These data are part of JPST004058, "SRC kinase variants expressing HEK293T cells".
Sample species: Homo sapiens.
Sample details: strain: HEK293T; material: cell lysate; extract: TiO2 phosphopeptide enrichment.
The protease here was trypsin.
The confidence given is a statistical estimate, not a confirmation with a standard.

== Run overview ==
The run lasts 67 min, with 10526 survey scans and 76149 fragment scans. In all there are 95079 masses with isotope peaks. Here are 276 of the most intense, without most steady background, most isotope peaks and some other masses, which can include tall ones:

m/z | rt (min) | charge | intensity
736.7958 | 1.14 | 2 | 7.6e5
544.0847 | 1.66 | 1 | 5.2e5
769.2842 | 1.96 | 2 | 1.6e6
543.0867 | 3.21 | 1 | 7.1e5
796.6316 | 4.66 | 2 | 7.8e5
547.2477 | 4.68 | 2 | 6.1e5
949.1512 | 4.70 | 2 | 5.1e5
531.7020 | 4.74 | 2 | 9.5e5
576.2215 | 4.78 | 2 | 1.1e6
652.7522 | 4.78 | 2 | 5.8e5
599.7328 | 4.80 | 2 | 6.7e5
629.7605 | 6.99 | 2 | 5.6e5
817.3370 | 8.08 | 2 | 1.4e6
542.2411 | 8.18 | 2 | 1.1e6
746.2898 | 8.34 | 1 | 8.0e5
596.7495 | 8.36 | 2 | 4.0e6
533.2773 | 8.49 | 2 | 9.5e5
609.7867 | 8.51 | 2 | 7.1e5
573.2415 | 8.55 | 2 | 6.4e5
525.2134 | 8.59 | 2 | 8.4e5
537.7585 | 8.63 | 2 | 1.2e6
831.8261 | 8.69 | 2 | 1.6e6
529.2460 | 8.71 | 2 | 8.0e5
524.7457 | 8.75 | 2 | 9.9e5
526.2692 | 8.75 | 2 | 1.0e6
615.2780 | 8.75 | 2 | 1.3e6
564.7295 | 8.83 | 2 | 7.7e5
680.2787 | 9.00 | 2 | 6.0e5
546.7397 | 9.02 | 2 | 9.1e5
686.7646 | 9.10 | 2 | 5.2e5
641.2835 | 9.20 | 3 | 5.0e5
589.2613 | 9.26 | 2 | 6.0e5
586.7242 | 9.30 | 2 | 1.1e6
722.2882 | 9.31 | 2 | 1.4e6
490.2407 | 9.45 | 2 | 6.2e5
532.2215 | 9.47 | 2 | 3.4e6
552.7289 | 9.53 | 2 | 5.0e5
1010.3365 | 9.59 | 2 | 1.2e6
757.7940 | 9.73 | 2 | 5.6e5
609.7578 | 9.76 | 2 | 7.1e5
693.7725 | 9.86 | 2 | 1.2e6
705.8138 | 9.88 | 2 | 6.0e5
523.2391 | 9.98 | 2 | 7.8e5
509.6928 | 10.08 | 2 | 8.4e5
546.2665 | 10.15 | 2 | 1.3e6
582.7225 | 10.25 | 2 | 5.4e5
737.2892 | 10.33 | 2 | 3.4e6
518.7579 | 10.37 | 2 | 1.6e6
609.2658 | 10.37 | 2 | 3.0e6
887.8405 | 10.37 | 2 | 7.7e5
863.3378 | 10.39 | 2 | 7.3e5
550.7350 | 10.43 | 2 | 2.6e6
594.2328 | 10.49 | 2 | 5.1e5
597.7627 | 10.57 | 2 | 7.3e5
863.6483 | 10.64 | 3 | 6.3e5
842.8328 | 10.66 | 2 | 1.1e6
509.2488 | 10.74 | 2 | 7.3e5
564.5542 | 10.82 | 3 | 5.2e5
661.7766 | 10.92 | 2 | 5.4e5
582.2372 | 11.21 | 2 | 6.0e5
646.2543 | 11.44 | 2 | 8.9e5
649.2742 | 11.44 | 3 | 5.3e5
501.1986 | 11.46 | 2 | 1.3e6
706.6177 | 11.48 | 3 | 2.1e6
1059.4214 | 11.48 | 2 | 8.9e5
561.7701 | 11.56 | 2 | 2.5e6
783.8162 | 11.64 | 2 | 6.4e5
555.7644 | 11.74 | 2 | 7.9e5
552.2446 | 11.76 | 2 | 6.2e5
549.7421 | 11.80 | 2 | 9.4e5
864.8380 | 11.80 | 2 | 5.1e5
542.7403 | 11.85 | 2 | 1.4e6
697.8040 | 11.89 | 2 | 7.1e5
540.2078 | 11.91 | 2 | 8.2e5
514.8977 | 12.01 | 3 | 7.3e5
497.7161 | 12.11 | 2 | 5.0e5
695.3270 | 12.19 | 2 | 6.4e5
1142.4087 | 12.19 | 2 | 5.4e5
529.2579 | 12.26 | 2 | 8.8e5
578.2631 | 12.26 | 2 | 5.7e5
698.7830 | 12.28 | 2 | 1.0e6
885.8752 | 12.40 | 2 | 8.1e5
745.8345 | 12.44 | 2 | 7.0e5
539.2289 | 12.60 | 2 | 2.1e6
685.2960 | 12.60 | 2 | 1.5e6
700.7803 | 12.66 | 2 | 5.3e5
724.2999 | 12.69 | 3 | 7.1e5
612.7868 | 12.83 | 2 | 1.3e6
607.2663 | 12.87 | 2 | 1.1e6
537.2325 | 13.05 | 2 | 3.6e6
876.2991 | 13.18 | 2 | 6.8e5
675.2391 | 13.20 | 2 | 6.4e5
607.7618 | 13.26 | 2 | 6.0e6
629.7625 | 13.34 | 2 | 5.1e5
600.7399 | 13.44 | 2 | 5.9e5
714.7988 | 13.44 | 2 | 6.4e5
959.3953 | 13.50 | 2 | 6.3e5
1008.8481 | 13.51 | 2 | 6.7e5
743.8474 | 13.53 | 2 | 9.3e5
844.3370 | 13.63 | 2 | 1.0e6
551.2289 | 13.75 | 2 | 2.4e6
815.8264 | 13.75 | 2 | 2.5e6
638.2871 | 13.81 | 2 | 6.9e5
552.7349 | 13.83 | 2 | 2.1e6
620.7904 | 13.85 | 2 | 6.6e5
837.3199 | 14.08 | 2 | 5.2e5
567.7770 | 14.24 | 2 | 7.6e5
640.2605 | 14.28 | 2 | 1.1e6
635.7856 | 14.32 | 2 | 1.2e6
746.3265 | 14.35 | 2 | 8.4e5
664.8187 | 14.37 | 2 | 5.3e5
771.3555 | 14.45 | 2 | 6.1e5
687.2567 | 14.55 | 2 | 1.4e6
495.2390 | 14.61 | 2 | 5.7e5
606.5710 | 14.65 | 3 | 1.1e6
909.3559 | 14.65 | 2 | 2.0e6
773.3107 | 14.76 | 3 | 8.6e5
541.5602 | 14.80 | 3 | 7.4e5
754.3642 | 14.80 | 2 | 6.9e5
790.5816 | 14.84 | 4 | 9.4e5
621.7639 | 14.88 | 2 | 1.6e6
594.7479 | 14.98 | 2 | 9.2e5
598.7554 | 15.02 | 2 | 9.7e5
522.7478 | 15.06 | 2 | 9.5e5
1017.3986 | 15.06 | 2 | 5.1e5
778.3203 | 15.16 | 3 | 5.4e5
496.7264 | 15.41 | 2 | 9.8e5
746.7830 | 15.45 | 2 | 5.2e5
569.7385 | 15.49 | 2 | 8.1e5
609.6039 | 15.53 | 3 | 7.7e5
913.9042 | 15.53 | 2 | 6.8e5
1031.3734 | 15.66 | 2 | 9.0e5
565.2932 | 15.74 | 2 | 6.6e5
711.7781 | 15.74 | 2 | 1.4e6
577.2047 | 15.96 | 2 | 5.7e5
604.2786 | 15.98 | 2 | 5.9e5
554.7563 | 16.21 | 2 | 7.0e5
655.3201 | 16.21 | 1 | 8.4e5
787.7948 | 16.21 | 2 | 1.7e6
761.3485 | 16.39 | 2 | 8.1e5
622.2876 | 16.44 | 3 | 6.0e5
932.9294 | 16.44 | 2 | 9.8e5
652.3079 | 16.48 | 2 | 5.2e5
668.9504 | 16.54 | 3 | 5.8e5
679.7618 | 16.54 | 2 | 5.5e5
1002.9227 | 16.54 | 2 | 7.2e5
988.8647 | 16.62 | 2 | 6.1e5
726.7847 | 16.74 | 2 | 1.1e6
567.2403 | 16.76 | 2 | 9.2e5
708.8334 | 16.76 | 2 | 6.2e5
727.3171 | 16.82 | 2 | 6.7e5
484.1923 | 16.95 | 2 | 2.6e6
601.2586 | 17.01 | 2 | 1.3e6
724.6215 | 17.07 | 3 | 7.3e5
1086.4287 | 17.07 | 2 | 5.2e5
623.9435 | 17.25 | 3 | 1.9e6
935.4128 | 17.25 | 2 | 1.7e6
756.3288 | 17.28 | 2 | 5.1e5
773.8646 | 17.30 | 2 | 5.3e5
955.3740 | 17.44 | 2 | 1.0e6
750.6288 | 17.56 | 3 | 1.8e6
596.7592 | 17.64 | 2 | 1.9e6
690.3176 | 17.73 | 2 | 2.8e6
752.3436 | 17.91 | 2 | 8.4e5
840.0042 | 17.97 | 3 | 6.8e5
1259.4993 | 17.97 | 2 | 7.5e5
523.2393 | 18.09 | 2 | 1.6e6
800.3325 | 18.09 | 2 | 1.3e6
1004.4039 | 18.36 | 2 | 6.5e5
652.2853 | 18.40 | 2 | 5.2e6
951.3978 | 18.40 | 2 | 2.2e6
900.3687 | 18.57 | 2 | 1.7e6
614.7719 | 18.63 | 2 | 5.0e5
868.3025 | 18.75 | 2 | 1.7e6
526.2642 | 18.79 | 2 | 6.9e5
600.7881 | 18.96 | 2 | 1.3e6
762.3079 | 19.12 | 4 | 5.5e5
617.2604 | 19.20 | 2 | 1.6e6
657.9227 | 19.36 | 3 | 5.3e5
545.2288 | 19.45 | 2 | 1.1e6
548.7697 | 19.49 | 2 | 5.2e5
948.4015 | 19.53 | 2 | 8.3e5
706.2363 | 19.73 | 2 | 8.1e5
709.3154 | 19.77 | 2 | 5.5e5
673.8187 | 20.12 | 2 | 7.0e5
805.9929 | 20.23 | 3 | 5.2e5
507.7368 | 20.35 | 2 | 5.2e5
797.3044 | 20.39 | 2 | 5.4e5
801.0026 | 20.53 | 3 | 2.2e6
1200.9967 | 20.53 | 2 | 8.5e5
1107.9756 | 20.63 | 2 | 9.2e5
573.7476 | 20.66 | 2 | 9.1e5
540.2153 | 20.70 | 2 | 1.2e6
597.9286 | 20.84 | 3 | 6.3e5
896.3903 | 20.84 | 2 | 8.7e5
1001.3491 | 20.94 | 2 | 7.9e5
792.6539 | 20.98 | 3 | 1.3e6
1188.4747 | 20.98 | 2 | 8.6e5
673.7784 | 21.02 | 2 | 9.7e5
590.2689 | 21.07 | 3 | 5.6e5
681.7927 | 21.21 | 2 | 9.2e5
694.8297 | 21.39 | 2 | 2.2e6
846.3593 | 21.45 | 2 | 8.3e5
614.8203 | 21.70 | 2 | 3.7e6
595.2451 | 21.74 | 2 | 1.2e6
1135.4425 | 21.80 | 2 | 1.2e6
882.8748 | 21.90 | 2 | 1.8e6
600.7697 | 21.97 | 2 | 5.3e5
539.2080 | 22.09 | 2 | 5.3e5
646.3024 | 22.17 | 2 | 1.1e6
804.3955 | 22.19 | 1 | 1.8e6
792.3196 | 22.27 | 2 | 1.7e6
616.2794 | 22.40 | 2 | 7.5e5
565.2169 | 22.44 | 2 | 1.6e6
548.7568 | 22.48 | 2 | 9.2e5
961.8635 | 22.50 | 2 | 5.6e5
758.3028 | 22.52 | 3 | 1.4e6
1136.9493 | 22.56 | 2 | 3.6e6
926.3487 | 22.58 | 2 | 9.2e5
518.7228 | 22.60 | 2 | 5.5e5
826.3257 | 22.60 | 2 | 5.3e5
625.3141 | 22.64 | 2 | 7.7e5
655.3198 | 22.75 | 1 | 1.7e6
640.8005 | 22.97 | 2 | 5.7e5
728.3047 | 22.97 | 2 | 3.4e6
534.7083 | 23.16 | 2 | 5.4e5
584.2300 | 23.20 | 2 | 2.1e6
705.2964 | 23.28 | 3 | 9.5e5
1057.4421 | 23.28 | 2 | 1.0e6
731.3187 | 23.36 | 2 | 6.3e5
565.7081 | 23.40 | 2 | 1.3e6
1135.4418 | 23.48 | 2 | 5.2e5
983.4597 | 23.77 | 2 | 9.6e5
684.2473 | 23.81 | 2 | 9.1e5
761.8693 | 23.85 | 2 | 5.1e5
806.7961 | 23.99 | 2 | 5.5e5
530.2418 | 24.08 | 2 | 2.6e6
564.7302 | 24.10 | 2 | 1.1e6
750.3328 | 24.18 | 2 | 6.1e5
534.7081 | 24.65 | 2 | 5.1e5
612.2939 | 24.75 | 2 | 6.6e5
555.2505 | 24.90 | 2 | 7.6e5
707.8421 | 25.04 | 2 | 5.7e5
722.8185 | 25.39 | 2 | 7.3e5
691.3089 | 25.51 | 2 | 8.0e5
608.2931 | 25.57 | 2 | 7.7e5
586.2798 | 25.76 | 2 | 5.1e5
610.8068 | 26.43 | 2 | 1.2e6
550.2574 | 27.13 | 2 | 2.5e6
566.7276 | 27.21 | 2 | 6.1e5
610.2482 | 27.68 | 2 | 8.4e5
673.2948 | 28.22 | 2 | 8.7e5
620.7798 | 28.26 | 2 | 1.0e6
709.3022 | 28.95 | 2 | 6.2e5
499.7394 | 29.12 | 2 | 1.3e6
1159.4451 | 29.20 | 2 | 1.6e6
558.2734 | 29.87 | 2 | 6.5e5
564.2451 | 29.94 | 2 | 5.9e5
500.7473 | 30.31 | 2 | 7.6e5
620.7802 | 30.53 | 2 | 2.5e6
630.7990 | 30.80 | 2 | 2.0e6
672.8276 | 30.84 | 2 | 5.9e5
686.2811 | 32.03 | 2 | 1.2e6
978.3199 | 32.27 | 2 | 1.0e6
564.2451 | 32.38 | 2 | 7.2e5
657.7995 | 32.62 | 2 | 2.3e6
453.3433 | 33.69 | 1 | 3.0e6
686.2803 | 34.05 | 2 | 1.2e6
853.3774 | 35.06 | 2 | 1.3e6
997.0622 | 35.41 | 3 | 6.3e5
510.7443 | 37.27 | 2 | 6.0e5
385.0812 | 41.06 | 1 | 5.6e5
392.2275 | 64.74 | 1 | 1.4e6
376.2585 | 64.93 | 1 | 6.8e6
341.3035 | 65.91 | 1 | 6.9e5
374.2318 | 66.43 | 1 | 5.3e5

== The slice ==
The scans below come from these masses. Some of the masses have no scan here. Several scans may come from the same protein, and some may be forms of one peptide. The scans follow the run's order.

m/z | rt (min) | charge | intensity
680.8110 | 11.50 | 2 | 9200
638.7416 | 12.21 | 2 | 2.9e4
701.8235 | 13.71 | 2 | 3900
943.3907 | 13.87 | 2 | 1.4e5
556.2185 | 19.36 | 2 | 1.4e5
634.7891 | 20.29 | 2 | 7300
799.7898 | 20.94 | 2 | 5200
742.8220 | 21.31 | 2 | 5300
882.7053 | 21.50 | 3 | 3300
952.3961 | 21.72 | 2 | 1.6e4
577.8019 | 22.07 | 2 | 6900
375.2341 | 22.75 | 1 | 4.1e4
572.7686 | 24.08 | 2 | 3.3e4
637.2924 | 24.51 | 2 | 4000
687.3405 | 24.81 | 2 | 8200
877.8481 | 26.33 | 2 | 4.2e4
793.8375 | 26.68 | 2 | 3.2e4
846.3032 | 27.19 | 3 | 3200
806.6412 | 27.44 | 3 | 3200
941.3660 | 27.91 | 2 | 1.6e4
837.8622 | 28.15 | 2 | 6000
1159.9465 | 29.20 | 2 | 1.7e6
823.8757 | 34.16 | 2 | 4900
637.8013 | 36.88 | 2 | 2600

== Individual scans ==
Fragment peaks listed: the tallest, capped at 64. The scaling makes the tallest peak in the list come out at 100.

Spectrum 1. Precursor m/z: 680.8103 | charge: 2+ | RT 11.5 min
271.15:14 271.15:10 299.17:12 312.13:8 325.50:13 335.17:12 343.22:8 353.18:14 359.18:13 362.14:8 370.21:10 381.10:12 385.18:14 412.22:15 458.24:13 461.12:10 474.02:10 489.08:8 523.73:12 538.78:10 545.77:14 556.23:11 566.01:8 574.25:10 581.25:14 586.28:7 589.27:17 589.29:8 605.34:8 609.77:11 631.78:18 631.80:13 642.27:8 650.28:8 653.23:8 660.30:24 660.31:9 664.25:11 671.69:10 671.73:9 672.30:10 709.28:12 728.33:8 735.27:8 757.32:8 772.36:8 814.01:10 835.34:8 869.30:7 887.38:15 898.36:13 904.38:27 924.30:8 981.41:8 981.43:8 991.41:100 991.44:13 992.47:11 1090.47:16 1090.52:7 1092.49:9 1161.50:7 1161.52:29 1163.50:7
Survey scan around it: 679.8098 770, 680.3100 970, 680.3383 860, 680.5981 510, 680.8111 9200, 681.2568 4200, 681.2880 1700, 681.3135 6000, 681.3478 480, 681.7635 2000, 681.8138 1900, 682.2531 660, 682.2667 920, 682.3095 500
Top hit: AQAVSEDAGGNEGR
Confidence: confident
Source protein: Eukaryotic translation initiation factor 3 subunit B (EIF3B, P55884)
Peaks accounted for: 589.27 y6, 660.31 y7, 904.38 y9, 991.41 y10, 1090.47 y11, 1161.52 y12, 581.25 y12^2+, 370.21 b4, 586.28 b6, 772.36 b8, 757.32 y8-H2O, 353.18 b4-NH3, 672.30 precursor-NH3^2+, 299.17 int QAV

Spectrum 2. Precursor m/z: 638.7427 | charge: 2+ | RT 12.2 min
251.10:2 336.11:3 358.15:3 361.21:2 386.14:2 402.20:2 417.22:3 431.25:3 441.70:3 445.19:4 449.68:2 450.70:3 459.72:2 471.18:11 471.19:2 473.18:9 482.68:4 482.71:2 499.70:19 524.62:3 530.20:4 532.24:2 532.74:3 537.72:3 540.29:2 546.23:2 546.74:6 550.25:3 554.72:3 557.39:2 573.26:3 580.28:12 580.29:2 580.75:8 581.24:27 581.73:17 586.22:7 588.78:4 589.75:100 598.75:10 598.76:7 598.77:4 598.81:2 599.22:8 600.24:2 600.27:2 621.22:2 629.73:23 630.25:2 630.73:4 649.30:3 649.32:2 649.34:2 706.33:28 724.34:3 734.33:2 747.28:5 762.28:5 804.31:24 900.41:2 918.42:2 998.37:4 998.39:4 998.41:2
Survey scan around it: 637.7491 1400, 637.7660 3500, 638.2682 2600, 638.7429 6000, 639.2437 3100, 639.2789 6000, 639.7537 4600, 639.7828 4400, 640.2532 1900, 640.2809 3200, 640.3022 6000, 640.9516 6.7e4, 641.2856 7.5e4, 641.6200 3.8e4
Top hit: DYGHGS[Phospho]YGGQR
Confidence: confident
Source protein: DBIRD complex subunit ZNF326 (ZNF326, Q5BKZ1)
Peaks accounted for: 417.22 y4, 580.28 y5, 747.28 y6, 804.31 y7, 471.18 y8^2+, 998.39 y9, 499.70 y9^2+, 581.24 y10^2+, 336.11 b3, 473.18 b4, 530.20 b5, 649.30 y6-H3PO4, 706.33 y7-H3PO4, 900.41 y9-H3PO4, 450.70 y9-H3PO4^2+, 532.24 y10-H3PO4^2+, 599.22 b6-H3PO4, 762.28 b7-H3PO4, 251.10 a2, 445.19 a4, 589.75 precursor-H3PO4^2+, 629.73 precursor-H2O^2+

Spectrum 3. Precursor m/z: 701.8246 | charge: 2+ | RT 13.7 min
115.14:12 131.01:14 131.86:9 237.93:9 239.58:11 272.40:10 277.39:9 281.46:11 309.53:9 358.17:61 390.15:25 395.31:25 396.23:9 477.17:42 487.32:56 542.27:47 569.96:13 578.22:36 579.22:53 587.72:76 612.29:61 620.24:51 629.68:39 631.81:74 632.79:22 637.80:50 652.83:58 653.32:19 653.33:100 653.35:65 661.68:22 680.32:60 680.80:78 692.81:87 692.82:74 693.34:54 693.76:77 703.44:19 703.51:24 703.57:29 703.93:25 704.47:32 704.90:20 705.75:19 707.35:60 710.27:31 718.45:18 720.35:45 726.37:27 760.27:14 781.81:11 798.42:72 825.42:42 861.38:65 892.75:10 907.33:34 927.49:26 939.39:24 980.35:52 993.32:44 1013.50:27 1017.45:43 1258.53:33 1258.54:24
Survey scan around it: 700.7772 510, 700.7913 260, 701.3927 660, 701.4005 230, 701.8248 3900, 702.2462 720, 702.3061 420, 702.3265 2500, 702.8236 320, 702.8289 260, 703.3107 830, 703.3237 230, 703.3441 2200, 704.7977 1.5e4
Top hit: AGQERPSVTSY[Phospho]K
Confidence: fairly confident
Source protein: Anaphase-promoting complex subunit 7 (ANAPC7, Q9UJX3)
Peaks accounted for: 390.15 y2, 477.17 y3, 578.22 y4, 861.38 y7, 637.80 y10^2+, 542.27 b5, 825.42 b8, 1013.50 b10, 652.83 precursor-H3PO4^2+, 692.82 precursor-H2O^2+

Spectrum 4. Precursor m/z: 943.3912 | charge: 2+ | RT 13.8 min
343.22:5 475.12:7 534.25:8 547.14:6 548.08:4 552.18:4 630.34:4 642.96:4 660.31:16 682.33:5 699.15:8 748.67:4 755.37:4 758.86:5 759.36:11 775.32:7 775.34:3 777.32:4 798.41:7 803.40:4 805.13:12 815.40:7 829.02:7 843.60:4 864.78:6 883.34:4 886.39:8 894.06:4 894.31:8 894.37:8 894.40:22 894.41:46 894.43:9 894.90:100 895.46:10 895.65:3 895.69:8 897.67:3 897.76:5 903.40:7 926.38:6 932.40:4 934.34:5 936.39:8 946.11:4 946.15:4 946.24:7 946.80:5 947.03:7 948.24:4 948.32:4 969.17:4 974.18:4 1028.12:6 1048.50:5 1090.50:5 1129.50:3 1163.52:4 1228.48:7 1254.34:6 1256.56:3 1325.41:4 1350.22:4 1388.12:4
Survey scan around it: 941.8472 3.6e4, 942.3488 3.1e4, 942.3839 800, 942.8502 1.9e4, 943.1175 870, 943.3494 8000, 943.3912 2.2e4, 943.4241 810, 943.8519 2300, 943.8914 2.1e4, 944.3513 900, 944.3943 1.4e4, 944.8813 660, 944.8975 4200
Top hit: SDSRAQAVS[Phospho]EDAGGNEGR
Confidence: tentative
Next best: S[Phospho]DSRAQAVSEDAGGNEGR (doubtful)
Too few site-determining ions to place the modification firmly.
Source protein: Eukaryotic translation initiation factor 3 subunit B (EIF3B, P55884), if the peptide is right
Peaks accounted for (best match): 660.31 y7, 775.34 y8, 815.40 b8, 1256.56 b13-H3PO4, 894.40 precursor-H3PO4^2+

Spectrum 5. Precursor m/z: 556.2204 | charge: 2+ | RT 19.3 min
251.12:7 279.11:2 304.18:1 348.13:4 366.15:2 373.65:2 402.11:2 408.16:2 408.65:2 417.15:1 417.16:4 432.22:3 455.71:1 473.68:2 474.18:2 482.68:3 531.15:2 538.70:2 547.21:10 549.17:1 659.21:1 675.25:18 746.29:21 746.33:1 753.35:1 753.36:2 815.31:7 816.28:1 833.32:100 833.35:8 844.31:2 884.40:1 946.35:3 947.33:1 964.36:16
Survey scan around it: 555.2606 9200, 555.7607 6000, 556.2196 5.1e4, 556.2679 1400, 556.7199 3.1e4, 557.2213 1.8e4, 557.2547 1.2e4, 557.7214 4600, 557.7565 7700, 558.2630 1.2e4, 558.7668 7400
Top hit: FMSAY[Phospho]EQR
Confidence: confident
Source protein: Splicing factor 3A subunit 2 (SF3A2, Q15428)
Peaks accounted for: 432.22 y3, 675.25 y4, 746.29 y5, 373.65 y5^2+, 833.32 y6, 417.16 y6^2+, 964.36 y7, 482.68 y7^2+, 279.11 b2, 366.15 b3, 815.31 y6-H2O, 816.28 y6-NH3, 408.16 y6-H2O^2+, 408.65 y6-NH3^2+, 946.35 y7-H2O, 947.33 y7-NH3, 473.68 y7-H2O^2+, 474.18 y7-NH3^2+, 348.13 b3-H2O, 251.12 a2, 547.21 precursor-H2O^2+, 402.11 int SAY[Phospho], 531.15 int SAY[Phospho]E

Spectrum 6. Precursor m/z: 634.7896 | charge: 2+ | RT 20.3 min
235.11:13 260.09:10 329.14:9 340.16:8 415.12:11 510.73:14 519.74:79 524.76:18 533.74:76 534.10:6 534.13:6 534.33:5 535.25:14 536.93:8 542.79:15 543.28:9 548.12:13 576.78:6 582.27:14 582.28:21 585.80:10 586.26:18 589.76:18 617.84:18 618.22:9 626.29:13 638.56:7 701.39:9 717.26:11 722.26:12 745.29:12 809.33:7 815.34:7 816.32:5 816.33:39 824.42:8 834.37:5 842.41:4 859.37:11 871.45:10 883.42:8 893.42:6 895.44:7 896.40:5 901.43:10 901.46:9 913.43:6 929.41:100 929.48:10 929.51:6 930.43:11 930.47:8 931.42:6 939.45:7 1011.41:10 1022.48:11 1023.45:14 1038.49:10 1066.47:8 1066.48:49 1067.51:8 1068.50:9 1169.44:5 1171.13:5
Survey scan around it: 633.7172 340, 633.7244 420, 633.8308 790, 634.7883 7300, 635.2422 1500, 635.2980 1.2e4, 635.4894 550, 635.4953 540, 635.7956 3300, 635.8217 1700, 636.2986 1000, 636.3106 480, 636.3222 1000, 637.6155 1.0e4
Top hit: TRDY[Phospho]TVLHPS
Confidence: confident
Source protein: Wings apart-like protein homolog (WAPL, Q7Z5K2)
Peaks accounted for: 340.16 y3, 896.40 y7, 1011.41 y8, 717.26 b5, 816.33 b6, 929.41 b7, 1066.47 b8, 533.74 b8^2+, 582.27 b9^2+, 585.80 precursor-H3PO4^2+

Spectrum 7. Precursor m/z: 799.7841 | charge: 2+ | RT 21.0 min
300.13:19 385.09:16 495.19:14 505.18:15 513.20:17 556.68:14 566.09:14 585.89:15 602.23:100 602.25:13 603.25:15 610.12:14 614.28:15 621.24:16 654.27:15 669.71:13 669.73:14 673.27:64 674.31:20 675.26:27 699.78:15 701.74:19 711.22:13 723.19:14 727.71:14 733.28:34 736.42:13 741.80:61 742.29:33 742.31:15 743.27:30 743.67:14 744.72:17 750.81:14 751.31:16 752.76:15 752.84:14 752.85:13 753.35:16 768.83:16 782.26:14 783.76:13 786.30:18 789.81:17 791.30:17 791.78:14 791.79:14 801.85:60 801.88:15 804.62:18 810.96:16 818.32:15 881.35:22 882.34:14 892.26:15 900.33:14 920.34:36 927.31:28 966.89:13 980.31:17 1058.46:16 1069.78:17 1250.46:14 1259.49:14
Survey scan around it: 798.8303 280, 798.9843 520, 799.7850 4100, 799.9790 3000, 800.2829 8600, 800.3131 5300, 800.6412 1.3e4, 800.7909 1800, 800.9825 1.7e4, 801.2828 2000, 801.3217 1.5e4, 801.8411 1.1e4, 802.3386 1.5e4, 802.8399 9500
Top hit: NQGGSS[Phospho]WEAPY[Phospho]SR
Confidence: tentative
Next best: NQGGS[Phospho]SWEAPY[Phospho]SR (doubtful)
Too few site-determining ions to place the modification firmly.
Source protein: DBIRD complex subunit ZNF326 (ZNF326, Q5BKZ1)
Peaks accounted for (best match): 505.18 y3, 602.23 y4, 673.27 y5, 300.13 b3, 669.73 y11-H2O^2+, 513.20 b6-H3PO4, 980.31 b9-NH3, 750.81 precursor-H3PO4^2+, 751.31 precursor-H3PO4^2+ 13C

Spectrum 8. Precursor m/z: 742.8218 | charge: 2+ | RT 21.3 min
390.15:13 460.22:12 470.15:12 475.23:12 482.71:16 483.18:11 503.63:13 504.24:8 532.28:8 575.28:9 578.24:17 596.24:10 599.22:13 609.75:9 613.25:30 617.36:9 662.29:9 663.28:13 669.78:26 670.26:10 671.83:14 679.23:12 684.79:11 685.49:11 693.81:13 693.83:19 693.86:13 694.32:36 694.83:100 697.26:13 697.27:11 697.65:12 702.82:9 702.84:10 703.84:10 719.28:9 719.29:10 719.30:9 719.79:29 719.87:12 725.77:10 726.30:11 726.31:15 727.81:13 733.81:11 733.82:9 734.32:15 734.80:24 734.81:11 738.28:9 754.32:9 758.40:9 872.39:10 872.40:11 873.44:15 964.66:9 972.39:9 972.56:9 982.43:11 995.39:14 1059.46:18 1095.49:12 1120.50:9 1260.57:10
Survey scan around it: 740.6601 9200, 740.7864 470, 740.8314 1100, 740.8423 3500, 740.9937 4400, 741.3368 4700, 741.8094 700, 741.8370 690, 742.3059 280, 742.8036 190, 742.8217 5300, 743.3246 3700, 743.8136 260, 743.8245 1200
Top hit: RY[Phospho]NVPNSAIY[Phospho]K
Confidence: fairly confident
Source protein: Protein polybromo-1 (PBRM1, Q86U86)
Peaks accounted for: 390.15 y2, 872.39 y7, 613.25 b4, 982.43 b8, 1095.49 b9, 669.78 b10^2+, 596.24 b4-NH3, 482.71 b8-H2O^2+, 693.83 precursor-H3PO4^2+, 733.82 precursor-H2O^2+, 734.32 precursor-NH3^2+

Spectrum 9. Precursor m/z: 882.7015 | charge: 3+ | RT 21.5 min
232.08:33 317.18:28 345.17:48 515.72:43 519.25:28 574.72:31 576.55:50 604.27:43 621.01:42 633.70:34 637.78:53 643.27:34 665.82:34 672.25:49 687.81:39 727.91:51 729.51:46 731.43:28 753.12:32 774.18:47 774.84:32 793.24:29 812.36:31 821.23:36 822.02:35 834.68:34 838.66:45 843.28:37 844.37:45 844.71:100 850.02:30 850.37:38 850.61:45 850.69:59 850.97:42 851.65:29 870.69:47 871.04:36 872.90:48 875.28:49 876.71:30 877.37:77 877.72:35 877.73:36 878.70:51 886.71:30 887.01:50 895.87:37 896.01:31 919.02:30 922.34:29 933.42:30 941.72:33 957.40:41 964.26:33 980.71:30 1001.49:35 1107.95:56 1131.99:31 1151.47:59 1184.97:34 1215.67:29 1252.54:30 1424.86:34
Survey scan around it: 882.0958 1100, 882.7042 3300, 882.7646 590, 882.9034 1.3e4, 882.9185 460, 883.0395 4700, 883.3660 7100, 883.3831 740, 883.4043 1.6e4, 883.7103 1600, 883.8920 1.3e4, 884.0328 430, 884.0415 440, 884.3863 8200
Top hit: GSSLSSESS[Phospho]PVSSPATNHSS[Phospho]PASTPK
Confidence: doubtful
Next best: GSSLSSESS[Phospho]PVSSPATNHSSPAST[Phospho]PK (doubtful); GSSLSSESS[Phospho]PVSSPATNHSSPAS[Phospho]TPK (doubtful); GSSLSSESS[Phospho]PVSSPATNHS[Phospho]SPASTPK (doubtful)
Too few site-determining ions to place the modification firmly.
Source protein: Genetic suppressor element 1 (GSE1, Q14687), if the peptide is right
Peaks accounted for (best match): 687.81 y13^2+, 774.84 y15^2+, 872.90 y17^2+, 519.25 b6, 1107.95 b22^2+, 1151.47 b23^2+, 876.71 precursor-H2O^3+

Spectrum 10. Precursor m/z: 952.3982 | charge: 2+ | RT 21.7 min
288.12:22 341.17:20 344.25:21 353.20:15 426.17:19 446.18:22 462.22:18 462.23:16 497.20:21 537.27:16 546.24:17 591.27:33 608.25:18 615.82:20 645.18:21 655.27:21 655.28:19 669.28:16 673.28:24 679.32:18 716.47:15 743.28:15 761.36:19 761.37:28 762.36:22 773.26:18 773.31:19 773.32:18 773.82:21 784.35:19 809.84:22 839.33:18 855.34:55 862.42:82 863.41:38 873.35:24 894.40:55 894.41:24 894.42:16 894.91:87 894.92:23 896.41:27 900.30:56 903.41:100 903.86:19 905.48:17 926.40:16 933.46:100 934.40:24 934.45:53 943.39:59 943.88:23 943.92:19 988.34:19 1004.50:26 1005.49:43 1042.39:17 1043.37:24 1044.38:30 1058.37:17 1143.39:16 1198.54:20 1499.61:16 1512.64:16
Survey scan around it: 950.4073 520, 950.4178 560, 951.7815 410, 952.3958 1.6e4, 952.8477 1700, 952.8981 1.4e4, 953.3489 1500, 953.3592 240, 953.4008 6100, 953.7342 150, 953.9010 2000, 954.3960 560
Top hit: GTEASS[Phospho]GTEAATGLEGEEK
Confidence: tentative
Next best: GTEASSGT[Phospho]EAATGLEGEEK (doubtful); GTEAS[Phospho]SGTEAATGLEGEEK (doubtful)
Too few site-determining ions to place the modification firmly.
Source protein: pre-rRNA 2'-O-ribose RNA methyltransferase FTSJ3 (FTSJ3, Q8IY81)
Peaks accounted for (best match): 462.22 y4, 591.27 y5, 761.37 y7, 862.42 y8, 933.46 y9, 1004.50 y10, 773.32 y15^2+, 873.35 y17^2+, 288.12 b3, 446.18 b5, 900.30 b9, 1042.39 b11, 1499.61 b16, 673.28 b8-H3PO4, 903.41 precursor-H3PO4^2+, 943.39 precursor-H2O^2+, 943.88 precursor-NH3^2+, 773.82 y15^2+ 13C

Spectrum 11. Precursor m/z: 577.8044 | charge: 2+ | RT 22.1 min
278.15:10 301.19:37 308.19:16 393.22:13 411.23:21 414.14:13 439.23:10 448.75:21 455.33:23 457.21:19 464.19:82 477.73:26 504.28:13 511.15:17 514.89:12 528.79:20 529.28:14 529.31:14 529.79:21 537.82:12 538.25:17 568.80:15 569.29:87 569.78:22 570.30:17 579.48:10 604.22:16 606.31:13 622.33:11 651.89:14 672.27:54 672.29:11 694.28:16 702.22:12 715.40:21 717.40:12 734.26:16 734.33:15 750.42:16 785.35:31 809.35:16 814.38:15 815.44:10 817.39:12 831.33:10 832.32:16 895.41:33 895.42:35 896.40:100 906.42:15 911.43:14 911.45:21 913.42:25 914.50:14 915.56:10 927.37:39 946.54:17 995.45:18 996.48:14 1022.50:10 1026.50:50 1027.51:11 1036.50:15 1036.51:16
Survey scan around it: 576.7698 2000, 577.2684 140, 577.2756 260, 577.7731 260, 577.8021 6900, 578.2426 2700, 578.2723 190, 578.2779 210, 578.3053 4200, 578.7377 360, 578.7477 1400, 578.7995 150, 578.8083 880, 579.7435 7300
Top hit: KLQIY[Phospho]GAGPK
Confidence: confident
Source protein: Lysine-specific demethylase 5C (KDM5C, P41229)
Peaks accounted for: 301.19 y3, 672.27 y6, 785.35 y7, 913.42 y8, 457.21 y8^2+, 1026.50 y9, 911.45 b8, 896.40 y8-NH3, 568.80 precursor-H2O^2+, 569.29 precursor-NH3^2+, 414.14 int IY[Phospho]G

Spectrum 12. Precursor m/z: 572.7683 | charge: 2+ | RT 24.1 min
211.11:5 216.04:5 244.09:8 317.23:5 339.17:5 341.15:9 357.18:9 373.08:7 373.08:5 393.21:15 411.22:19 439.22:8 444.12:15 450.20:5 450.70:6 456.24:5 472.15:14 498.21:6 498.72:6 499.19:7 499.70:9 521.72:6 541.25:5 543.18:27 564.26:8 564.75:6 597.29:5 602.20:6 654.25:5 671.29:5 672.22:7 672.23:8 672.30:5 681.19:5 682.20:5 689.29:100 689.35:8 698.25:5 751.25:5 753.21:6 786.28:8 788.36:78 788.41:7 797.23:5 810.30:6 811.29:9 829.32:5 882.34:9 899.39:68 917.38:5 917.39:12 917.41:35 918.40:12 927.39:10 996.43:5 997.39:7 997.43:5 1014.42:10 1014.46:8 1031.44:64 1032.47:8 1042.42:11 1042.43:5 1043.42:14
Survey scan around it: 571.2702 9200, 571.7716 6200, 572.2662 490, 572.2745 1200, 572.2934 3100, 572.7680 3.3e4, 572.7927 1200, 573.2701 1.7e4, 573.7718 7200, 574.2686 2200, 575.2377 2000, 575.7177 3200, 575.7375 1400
Top hit: LNEVY[Phospho]EAVK
Confidence: confident
Source protein: Protein polybromo-1 (PBRM1, Q86U86)
Peaks accounted for: 689.29 y5, 788.36 y6, 917.41 y7, 1031.44 y8, 357.18 b3, 456.24 b4, 671.29 y5-H2O, 899.39 y7-H2O, 450.20 y7-H2O^2+, 1014.42 y8-NH3, 211.11 b2-NH3, 339.17 b3-H2O, 439.22 b4-NH3, 810.30 b6-H2O, 811.29 b6-NH3, 882.34 b7-NH3, 564.26 precursor-NH3^2+, 244.09 int NE, 373.08 int Y[Phospho]E, 444.12 int Y[Phospho]EA, 472.15 int EVY[Phospho], 543.18 int VY[Phospho]EA, 216.04 imm Y(ph)

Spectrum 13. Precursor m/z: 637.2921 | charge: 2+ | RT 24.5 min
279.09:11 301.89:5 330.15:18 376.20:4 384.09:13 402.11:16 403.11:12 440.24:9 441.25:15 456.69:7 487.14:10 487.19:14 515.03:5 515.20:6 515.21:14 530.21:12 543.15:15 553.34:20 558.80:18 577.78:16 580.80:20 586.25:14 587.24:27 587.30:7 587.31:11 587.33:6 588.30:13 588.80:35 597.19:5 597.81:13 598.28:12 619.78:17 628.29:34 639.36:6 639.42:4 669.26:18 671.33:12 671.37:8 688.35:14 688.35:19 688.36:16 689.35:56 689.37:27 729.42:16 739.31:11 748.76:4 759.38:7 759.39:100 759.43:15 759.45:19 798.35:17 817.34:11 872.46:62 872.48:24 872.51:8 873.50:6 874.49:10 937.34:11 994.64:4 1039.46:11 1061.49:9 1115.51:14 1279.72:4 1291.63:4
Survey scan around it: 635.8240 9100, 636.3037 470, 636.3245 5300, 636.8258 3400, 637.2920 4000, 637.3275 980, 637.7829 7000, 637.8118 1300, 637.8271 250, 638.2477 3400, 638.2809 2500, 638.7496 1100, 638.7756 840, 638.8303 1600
Top hit: GTY[Phospho]LATFHQR
Confidence: confident
Source protein: Eukaryotic translation initiation factor 3 subunit B (EIF3B, P55884)
Peaks accounted for: 440.24 y3, 587.30 y4, 688.35 y5, 759.39 y6, 872.46 y7, 1115.51 y8, 402.11 b3, 515.20 b4, 671.33 y5-NH3, 384.09 b3-H2O, 669.26 b6-H2O, 487.19 a4, 588.30 precursor-H3PO4^2+, 628.29 precursor-H2O^2+

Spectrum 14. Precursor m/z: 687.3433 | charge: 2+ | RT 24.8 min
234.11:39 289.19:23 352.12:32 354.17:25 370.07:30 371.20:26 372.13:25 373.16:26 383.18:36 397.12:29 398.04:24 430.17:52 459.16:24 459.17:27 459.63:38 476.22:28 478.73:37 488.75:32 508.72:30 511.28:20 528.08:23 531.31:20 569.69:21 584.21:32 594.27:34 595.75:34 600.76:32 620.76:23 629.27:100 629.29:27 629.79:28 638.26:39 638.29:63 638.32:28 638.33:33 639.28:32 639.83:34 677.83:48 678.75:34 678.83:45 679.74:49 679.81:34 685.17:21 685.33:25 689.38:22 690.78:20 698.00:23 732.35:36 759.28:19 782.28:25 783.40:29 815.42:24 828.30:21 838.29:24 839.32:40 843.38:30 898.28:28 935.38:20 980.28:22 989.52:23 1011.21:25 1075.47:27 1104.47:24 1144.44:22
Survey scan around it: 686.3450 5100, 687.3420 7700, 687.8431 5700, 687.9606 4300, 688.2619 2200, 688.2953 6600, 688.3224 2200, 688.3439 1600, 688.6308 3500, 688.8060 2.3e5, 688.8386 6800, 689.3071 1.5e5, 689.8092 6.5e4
Top hit: KY[Phospho]TELQLEAAK
Confidence: fairly confident
Source protein: RNA-binding protein 26 (RBM26, Q5T8P6)
Peaks accounted for: 289.19 y3, 531.31 y5, 372.13 b2, 478.73 b7^2+, 584.21 b4-H2O, 678.83 precursor-NH3^2+

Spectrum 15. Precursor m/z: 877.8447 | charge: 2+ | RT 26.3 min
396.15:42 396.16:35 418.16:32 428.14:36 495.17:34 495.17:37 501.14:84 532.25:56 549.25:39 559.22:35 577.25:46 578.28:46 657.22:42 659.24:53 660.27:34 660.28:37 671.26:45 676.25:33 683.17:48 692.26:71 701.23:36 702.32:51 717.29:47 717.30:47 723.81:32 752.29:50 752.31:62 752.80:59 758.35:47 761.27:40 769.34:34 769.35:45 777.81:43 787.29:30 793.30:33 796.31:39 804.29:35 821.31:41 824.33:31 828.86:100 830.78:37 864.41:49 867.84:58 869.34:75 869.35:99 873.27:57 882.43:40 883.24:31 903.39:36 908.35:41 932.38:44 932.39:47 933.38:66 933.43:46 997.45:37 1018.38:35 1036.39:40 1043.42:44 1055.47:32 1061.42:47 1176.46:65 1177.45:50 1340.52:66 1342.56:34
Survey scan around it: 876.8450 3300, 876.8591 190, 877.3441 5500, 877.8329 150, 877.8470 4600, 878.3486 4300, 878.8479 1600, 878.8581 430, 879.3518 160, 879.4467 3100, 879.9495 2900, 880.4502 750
Top hit: AEGY[Phospho]AEGDLTLY[Phospho]HR
Confidence: fairly confident
Source protein: pre-rRNA 2'-O-ribose RNA methyltransferase FTSJ3 (FTSJ3, Q8IY81)
Peaks accounted for: 769.34 y5, 882.43 y6, 997.45 y7, 777.81 y12^2+, 501.14 b4, 701.23 b6, 873.27 b8, 752.31 y5-NH3, 864.41 y6-H2O, 828.86 precursor-H3PO4^2+, 869.34 precursor-NH3^2+

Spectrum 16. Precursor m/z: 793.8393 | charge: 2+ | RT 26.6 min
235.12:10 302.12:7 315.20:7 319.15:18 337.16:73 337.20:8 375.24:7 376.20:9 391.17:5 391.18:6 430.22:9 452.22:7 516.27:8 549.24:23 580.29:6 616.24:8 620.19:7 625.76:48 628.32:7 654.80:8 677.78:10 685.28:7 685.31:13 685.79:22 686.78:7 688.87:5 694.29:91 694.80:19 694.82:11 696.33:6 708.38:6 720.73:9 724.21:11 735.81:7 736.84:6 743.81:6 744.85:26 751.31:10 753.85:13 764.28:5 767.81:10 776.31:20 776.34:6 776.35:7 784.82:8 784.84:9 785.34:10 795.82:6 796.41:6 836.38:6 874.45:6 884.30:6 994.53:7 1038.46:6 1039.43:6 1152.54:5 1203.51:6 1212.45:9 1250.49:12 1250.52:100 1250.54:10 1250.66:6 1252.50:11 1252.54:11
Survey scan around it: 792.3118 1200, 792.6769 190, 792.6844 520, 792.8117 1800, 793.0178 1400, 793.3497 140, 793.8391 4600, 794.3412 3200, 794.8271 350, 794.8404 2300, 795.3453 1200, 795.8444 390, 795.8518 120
Top hit: AQHPDY[Phospho]SFGELSR
Confidence: tentative
Next best: AQHPDYS[Phospho]FGELSR (doubtful)
Too few site-determining ions to place the modification firmly.
Source protein: Protein polybromo-1 (PBRM1, Q86U86)
Peaks accounted for (best match): 375.24 y3, 708.38 y6, 1250.52 y10, 625.76 y10^2+, 694.29 y11^2+, 337.16 b3, 549.24 b5, 1212.45 b10, 685.28 y11-H2O^2+, 685.79 y11-NH3^2+, 319.15 b3-H2O, 744.85 precursor-H3PO4^2+, 784.82 precursor-H2O^2+

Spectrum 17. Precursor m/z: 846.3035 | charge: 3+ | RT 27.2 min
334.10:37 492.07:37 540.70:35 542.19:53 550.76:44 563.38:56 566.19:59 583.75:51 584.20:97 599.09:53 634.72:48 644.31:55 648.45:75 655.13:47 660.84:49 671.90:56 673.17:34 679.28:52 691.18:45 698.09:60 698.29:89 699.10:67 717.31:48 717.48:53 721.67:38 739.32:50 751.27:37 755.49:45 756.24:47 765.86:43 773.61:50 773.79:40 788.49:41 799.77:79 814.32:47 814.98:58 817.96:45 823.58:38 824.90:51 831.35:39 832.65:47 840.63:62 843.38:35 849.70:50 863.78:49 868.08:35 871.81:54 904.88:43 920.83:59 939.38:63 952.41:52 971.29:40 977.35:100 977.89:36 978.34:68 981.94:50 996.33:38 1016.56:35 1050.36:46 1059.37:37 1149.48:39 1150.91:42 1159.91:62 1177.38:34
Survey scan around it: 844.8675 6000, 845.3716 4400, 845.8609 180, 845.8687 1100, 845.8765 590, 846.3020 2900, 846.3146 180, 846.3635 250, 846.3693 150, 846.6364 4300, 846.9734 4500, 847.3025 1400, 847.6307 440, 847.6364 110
Top hit: SMDSYLNQSY[Phospho]GMDNHS[Phospho]GGGGGSR
Confidence: leaning
Next best: SMDSYLNQSY[Phospho]GMDNHSGGGGGS[Phospho]R (doubtful)
Too few site-determining ions to place the modification firmly.
Source protein: DBIRD complex subunit ZNF326 (ZNF326, Q5BKZ1)
Peaks accounted for (best match): 540.70 y11^2+, 634.72 y13^2+, 756.24 y14^2+, 799.77 y15^2+, 863.78 y16^2+, 920.83 y17^2+, 977.35 y18^2+, 1159.91 y21^2+, 773.61 y21^3+, 334.10 b3, 584.20 b5, 939.38 b8, 871.81 y17-H3PO4^2+, 1050.36 y19-NH3^2+, 1150.91 y21-H2O^2+, 566.19 b5-H2O, 679.28 b6-H2O, 840.63 precursor-NH3^3+

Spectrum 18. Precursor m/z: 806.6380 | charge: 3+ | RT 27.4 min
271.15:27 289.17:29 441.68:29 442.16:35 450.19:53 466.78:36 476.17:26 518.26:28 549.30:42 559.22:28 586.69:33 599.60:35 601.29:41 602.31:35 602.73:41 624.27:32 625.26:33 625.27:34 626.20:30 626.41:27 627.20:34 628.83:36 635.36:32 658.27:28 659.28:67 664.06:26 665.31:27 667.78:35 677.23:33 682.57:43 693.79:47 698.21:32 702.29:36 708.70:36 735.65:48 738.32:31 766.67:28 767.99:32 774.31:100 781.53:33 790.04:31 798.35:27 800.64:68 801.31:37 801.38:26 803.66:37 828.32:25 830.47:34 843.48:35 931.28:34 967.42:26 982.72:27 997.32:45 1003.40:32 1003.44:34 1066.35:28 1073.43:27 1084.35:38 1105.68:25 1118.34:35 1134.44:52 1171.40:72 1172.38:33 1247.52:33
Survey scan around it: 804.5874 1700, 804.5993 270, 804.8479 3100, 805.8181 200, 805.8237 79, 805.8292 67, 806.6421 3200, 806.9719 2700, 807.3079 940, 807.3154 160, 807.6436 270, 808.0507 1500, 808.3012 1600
Top hit: RDDIEDGDSMISSATS[Phospho]DT[Phospho]GSAK
Confidence: doubtful
Next best: RDDIEDGDSMISSAT[Phospho]S[Phospho]DTGSAK (doubtful); RDDIEDGDSMISSATS[Phospho]DTGS[Phospho]AK (doubtful); RDDIEDGDSMISSATSDT[Phospho]GS[Phospho]AK (doubtful)
Too few site-determining ions to place the modification firmly.
Source protein: Protein polybromo-1 (PBRM1, Q86U86), if the peptide is right
Peaks accounted for (best match): 997.32 y9, 1084.35 y10, 1171.40 y11, 1003.40 b9, 1134.44 b10, 1247.52 b11, 624.27 b11^2+, 667.78 b12^2+, 828.32 y8-H3PO4, 1066.35 y10-H2O, 1073.43 y11-H3PO4, 559.22 b10-NH3^2+, 659.28 b12-NH3^2+, 702.29 b13-H2O^2+, 800.64 precursor-H2O^3+

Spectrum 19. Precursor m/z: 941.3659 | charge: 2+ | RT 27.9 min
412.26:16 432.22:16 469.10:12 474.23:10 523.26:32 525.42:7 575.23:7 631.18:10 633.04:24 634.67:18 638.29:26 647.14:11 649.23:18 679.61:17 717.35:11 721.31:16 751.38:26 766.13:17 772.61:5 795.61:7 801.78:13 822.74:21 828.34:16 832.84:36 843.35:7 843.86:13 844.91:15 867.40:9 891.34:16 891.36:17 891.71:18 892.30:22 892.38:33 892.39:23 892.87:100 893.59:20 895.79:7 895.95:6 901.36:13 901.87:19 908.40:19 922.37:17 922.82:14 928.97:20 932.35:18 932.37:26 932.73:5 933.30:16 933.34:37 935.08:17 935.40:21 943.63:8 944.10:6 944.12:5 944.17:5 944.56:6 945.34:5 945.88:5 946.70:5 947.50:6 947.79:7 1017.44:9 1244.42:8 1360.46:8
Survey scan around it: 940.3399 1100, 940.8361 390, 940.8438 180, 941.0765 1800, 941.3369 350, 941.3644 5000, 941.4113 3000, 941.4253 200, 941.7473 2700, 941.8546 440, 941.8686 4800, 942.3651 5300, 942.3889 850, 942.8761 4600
Top hit: FESS[Phospho]Y[Phospho]RNSLDSFGGR
Confidence: doubtful
Next best: FESSY[Phospho]RNS[Phospho]LDSFGGR (doubtful); FES[Phospho]SY[Phospho]RNSLDSFGGR (doubtful); FESS[Phospho]YRNS[Phospho]LDSFGGR (doubtful)
Too few site-determining ions to place the modification firmly.
Source protein: DBIRD complex subunit ZNF326 (ZNF326, Q5BKZ1), if the peptide is right
Peaks accounted for (best match): 523.26 y5, 638.29 y6, 751.38 y7, 1244.42 b9, 935.40 y9-NH3, 892.38 precursor-H3PO4^2+, 932.35 precursor-H2O^2+

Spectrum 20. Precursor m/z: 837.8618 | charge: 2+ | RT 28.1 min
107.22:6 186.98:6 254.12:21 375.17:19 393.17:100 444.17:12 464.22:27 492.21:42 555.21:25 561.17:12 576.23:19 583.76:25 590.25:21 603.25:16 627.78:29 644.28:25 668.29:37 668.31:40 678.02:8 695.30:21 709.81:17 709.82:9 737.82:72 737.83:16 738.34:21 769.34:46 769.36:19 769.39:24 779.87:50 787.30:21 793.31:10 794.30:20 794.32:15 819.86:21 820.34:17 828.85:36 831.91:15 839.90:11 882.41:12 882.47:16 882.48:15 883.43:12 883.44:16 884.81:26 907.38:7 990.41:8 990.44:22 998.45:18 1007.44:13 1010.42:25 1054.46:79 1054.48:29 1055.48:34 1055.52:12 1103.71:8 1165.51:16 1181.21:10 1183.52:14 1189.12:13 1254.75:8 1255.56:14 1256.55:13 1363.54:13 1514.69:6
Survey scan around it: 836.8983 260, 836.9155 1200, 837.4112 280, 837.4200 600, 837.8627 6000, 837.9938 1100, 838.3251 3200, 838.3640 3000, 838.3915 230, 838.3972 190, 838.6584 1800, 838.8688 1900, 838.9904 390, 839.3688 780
Compared with scan 15, the neutral mass is about 79.97 Da lighter. Shared peaks include scan 15's y5 and y6. Moved by the same mass, divided by the ion's charge: that scan's b8 to 793.31, y12^2+ to 737.82.
Top hit: AEGYAEGDLTLY[Phospho]HR
Confidence: confident
Source protein: pre-rRNA 2'-O-ribose RNA methyltransferase FTSJ3 (FTSJ3, Q8IY81)
Peaks accounted for: 555.21 y3, 668.29 y4, 769.34 y5, 882.41 y6, 1054.48 y8, 1183.52 y9, 627.78 y10^2+, 737.82 y12^2+, 492.21 b5, 793.31 b8, 1007.44 b10, 1363.54 b12, 1165.51 y9-H2O, 583.76 y9-NH3^2+, 603.25 b6-H2O, 828.85 precursor-H2O^2+, 1055.48 y8 13C

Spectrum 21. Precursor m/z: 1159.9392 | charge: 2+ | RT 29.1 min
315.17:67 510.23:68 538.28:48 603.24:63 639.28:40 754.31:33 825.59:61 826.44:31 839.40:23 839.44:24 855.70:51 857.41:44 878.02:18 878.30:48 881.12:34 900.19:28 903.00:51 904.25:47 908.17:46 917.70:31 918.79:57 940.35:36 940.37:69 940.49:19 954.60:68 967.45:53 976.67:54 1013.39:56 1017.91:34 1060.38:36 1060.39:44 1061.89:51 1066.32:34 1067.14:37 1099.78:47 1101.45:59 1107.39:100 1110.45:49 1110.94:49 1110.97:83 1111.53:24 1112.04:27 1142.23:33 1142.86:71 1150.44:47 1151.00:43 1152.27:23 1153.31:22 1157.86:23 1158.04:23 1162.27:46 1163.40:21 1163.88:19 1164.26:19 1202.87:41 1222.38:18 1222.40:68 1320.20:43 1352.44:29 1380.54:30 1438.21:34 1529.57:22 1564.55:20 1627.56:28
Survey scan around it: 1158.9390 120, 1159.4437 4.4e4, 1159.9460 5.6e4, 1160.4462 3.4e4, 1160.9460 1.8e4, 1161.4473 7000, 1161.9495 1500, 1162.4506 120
Top hit: no reliable match

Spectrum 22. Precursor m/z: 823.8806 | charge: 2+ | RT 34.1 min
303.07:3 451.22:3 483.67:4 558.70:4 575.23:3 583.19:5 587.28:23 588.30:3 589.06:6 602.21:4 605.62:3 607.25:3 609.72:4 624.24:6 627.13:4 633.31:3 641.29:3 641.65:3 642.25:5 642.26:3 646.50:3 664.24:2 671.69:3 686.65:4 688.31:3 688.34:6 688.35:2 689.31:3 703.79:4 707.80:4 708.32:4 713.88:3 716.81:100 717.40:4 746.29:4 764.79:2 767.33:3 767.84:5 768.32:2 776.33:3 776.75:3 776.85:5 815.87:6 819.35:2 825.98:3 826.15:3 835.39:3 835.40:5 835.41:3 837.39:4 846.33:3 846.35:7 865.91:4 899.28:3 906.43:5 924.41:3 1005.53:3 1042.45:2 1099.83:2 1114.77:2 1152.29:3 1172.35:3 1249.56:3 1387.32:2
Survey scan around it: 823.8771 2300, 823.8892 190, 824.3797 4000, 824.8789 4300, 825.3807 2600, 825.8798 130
Top hit: ITPSY[Phospho]VAFTPEGER
Confidence: confident
Source protein: Endoplasmic reticulum chaperone BiP (HSPA5, P11021)
Peaks accounted for: 587.28 y5, 688.31 y6, 835.40 y7, 906.43 y8, 716.81 y12^2+, 767.33 y13^2+, 642.25 b5, 707.80 y12-H2O^2+, 624.24 b5-H2O, 1042.45 b9-H2O, 767.84 y13^2+ 13C

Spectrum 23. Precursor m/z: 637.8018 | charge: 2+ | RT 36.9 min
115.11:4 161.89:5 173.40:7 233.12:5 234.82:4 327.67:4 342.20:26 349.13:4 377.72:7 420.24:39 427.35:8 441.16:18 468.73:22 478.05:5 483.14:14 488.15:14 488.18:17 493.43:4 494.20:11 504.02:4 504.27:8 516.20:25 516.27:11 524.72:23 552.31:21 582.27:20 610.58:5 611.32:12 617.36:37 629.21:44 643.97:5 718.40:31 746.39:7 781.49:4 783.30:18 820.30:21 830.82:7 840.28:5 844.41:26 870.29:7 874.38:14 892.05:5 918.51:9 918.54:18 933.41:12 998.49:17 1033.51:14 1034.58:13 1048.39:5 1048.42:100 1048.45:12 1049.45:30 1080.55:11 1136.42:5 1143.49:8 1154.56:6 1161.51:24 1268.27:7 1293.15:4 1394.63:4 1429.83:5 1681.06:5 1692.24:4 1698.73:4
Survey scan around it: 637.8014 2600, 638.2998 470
Top hit: LLDLY[Phospho]ESVDK
Confidence: fairly confident
Source protein: Superkiller complex protein 3 (SKIC3, Q6PGP7)
Peaks accounted for: 820.30 y6, 933.41 y7, 1048.42 y8, 524.72 y8^2+, 1161.51 y9, 342.20 b3, 516.20 y8-NH3^2+, 1143.49 y9-H2O

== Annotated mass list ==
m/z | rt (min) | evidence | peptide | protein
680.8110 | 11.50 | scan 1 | AQAVSEDAGGNEGR | EIF3B
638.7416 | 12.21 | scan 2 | DYGHGS[Phospho]YGGQR | ZNF326
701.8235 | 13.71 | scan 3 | AGQERPSVTSY[Phospho]K | ANAPC7
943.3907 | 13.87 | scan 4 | SDSRAQAVS[Phospho]EDAGGNEGR (only a guess) | EIF3B, if the peptide is right
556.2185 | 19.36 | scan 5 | FMSAY[Phospho]EQR | SF3A2
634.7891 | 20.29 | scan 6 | TRDY[Phospho]TVLHPS | WAPL
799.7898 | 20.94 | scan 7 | NQGGSS[Phospho]WEAPY[Phospho]SR (site uncertain) | ZNF326
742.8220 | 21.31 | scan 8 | RY[Phospho]NVPNSAIY[Phospho]K | PBRM1
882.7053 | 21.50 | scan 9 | GSSLSSESS[Phospho]PVSSPATNHSS[Phospho]PASTPK (only a guess) | GSE1, if the peptide is right
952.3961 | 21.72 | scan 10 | GTEASS[Phospho]GTEAATGLEGEEK (site uncertain) | FTSJ3
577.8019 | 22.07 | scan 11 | KLQIY[Phospho]GAGPK | KDM5C
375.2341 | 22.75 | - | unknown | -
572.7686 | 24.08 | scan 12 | LNEVY[Phospho]EAVK | PBRM1
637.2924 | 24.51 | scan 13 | GTY[Phospho]LATFHQR | EIF3B
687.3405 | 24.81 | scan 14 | KY[Phospho]TELQLEAAK | RBM26
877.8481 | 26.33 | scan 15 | AEGY[Phospho]AEGDLTLY[Phospho]HR | FTSJ3
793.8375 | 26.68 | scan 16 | AQHPDY[Phospho]SFGELSR (site uncertain) | PBRM1
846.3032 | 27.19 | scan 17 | SMDSYLNQSY[Phospho]GMDNHS[Phospho]GGGGGSR (site uncertain) | ZNF326
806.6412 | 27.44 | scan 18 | RDDIEDGDSMISSATS[Phospho]DT[Phospho]GSAK (only a guess) | PBRM1, if the peptide is right
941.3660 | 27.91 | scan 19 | FESS[Phospho]Y[Phospho]RNSLDSFGGR (only a guess) | ZNF326, if the peptide is right
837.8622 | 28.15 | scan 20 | AEGYAEGDLTLY[Phospho]HR | FTSJ3
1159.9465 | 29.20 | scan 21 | unknown | -
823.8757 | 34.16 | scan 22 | ITPSY[Phospho]VAFTPEGER | HSPA5
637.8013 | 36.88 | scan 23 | LLDLY[Phospho]ESVDK | SKIC3

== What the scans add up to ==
- Scans 1 and 13: 2 peptides of Eukaryotic translation initiation factor 3 subunit B (EIF3B, P55884). These scans cover residues 121-134 and 346-355 of its 814 residues. Scan 4 may belong here too.
- Scans 2, 7 and 17: 3 peptides of DBIRD complex subunit ZNF326 (ZNF326, Q5BKZ1). These scans cover residues 37-70 and 126-138 of its 582 residues. Scan 19 may belong here too.
- Scans 8, 12 and 16: 3 peptides of Protein polybromo-1 (PBRM1, Q86U86). These scans cover residues 461-471, 662-670 and 1399-1411 of its 1689 residues. Scan 18 may belong here too.
- Scans 10, 15 and 20: 2 peptides of pre-rRNA 2'-O-ribose RNA methyltransferase FTSJ3 (FTSJ3, Q8IY81). These scans cover residues 238-251 and 594-612 of its 847 residues.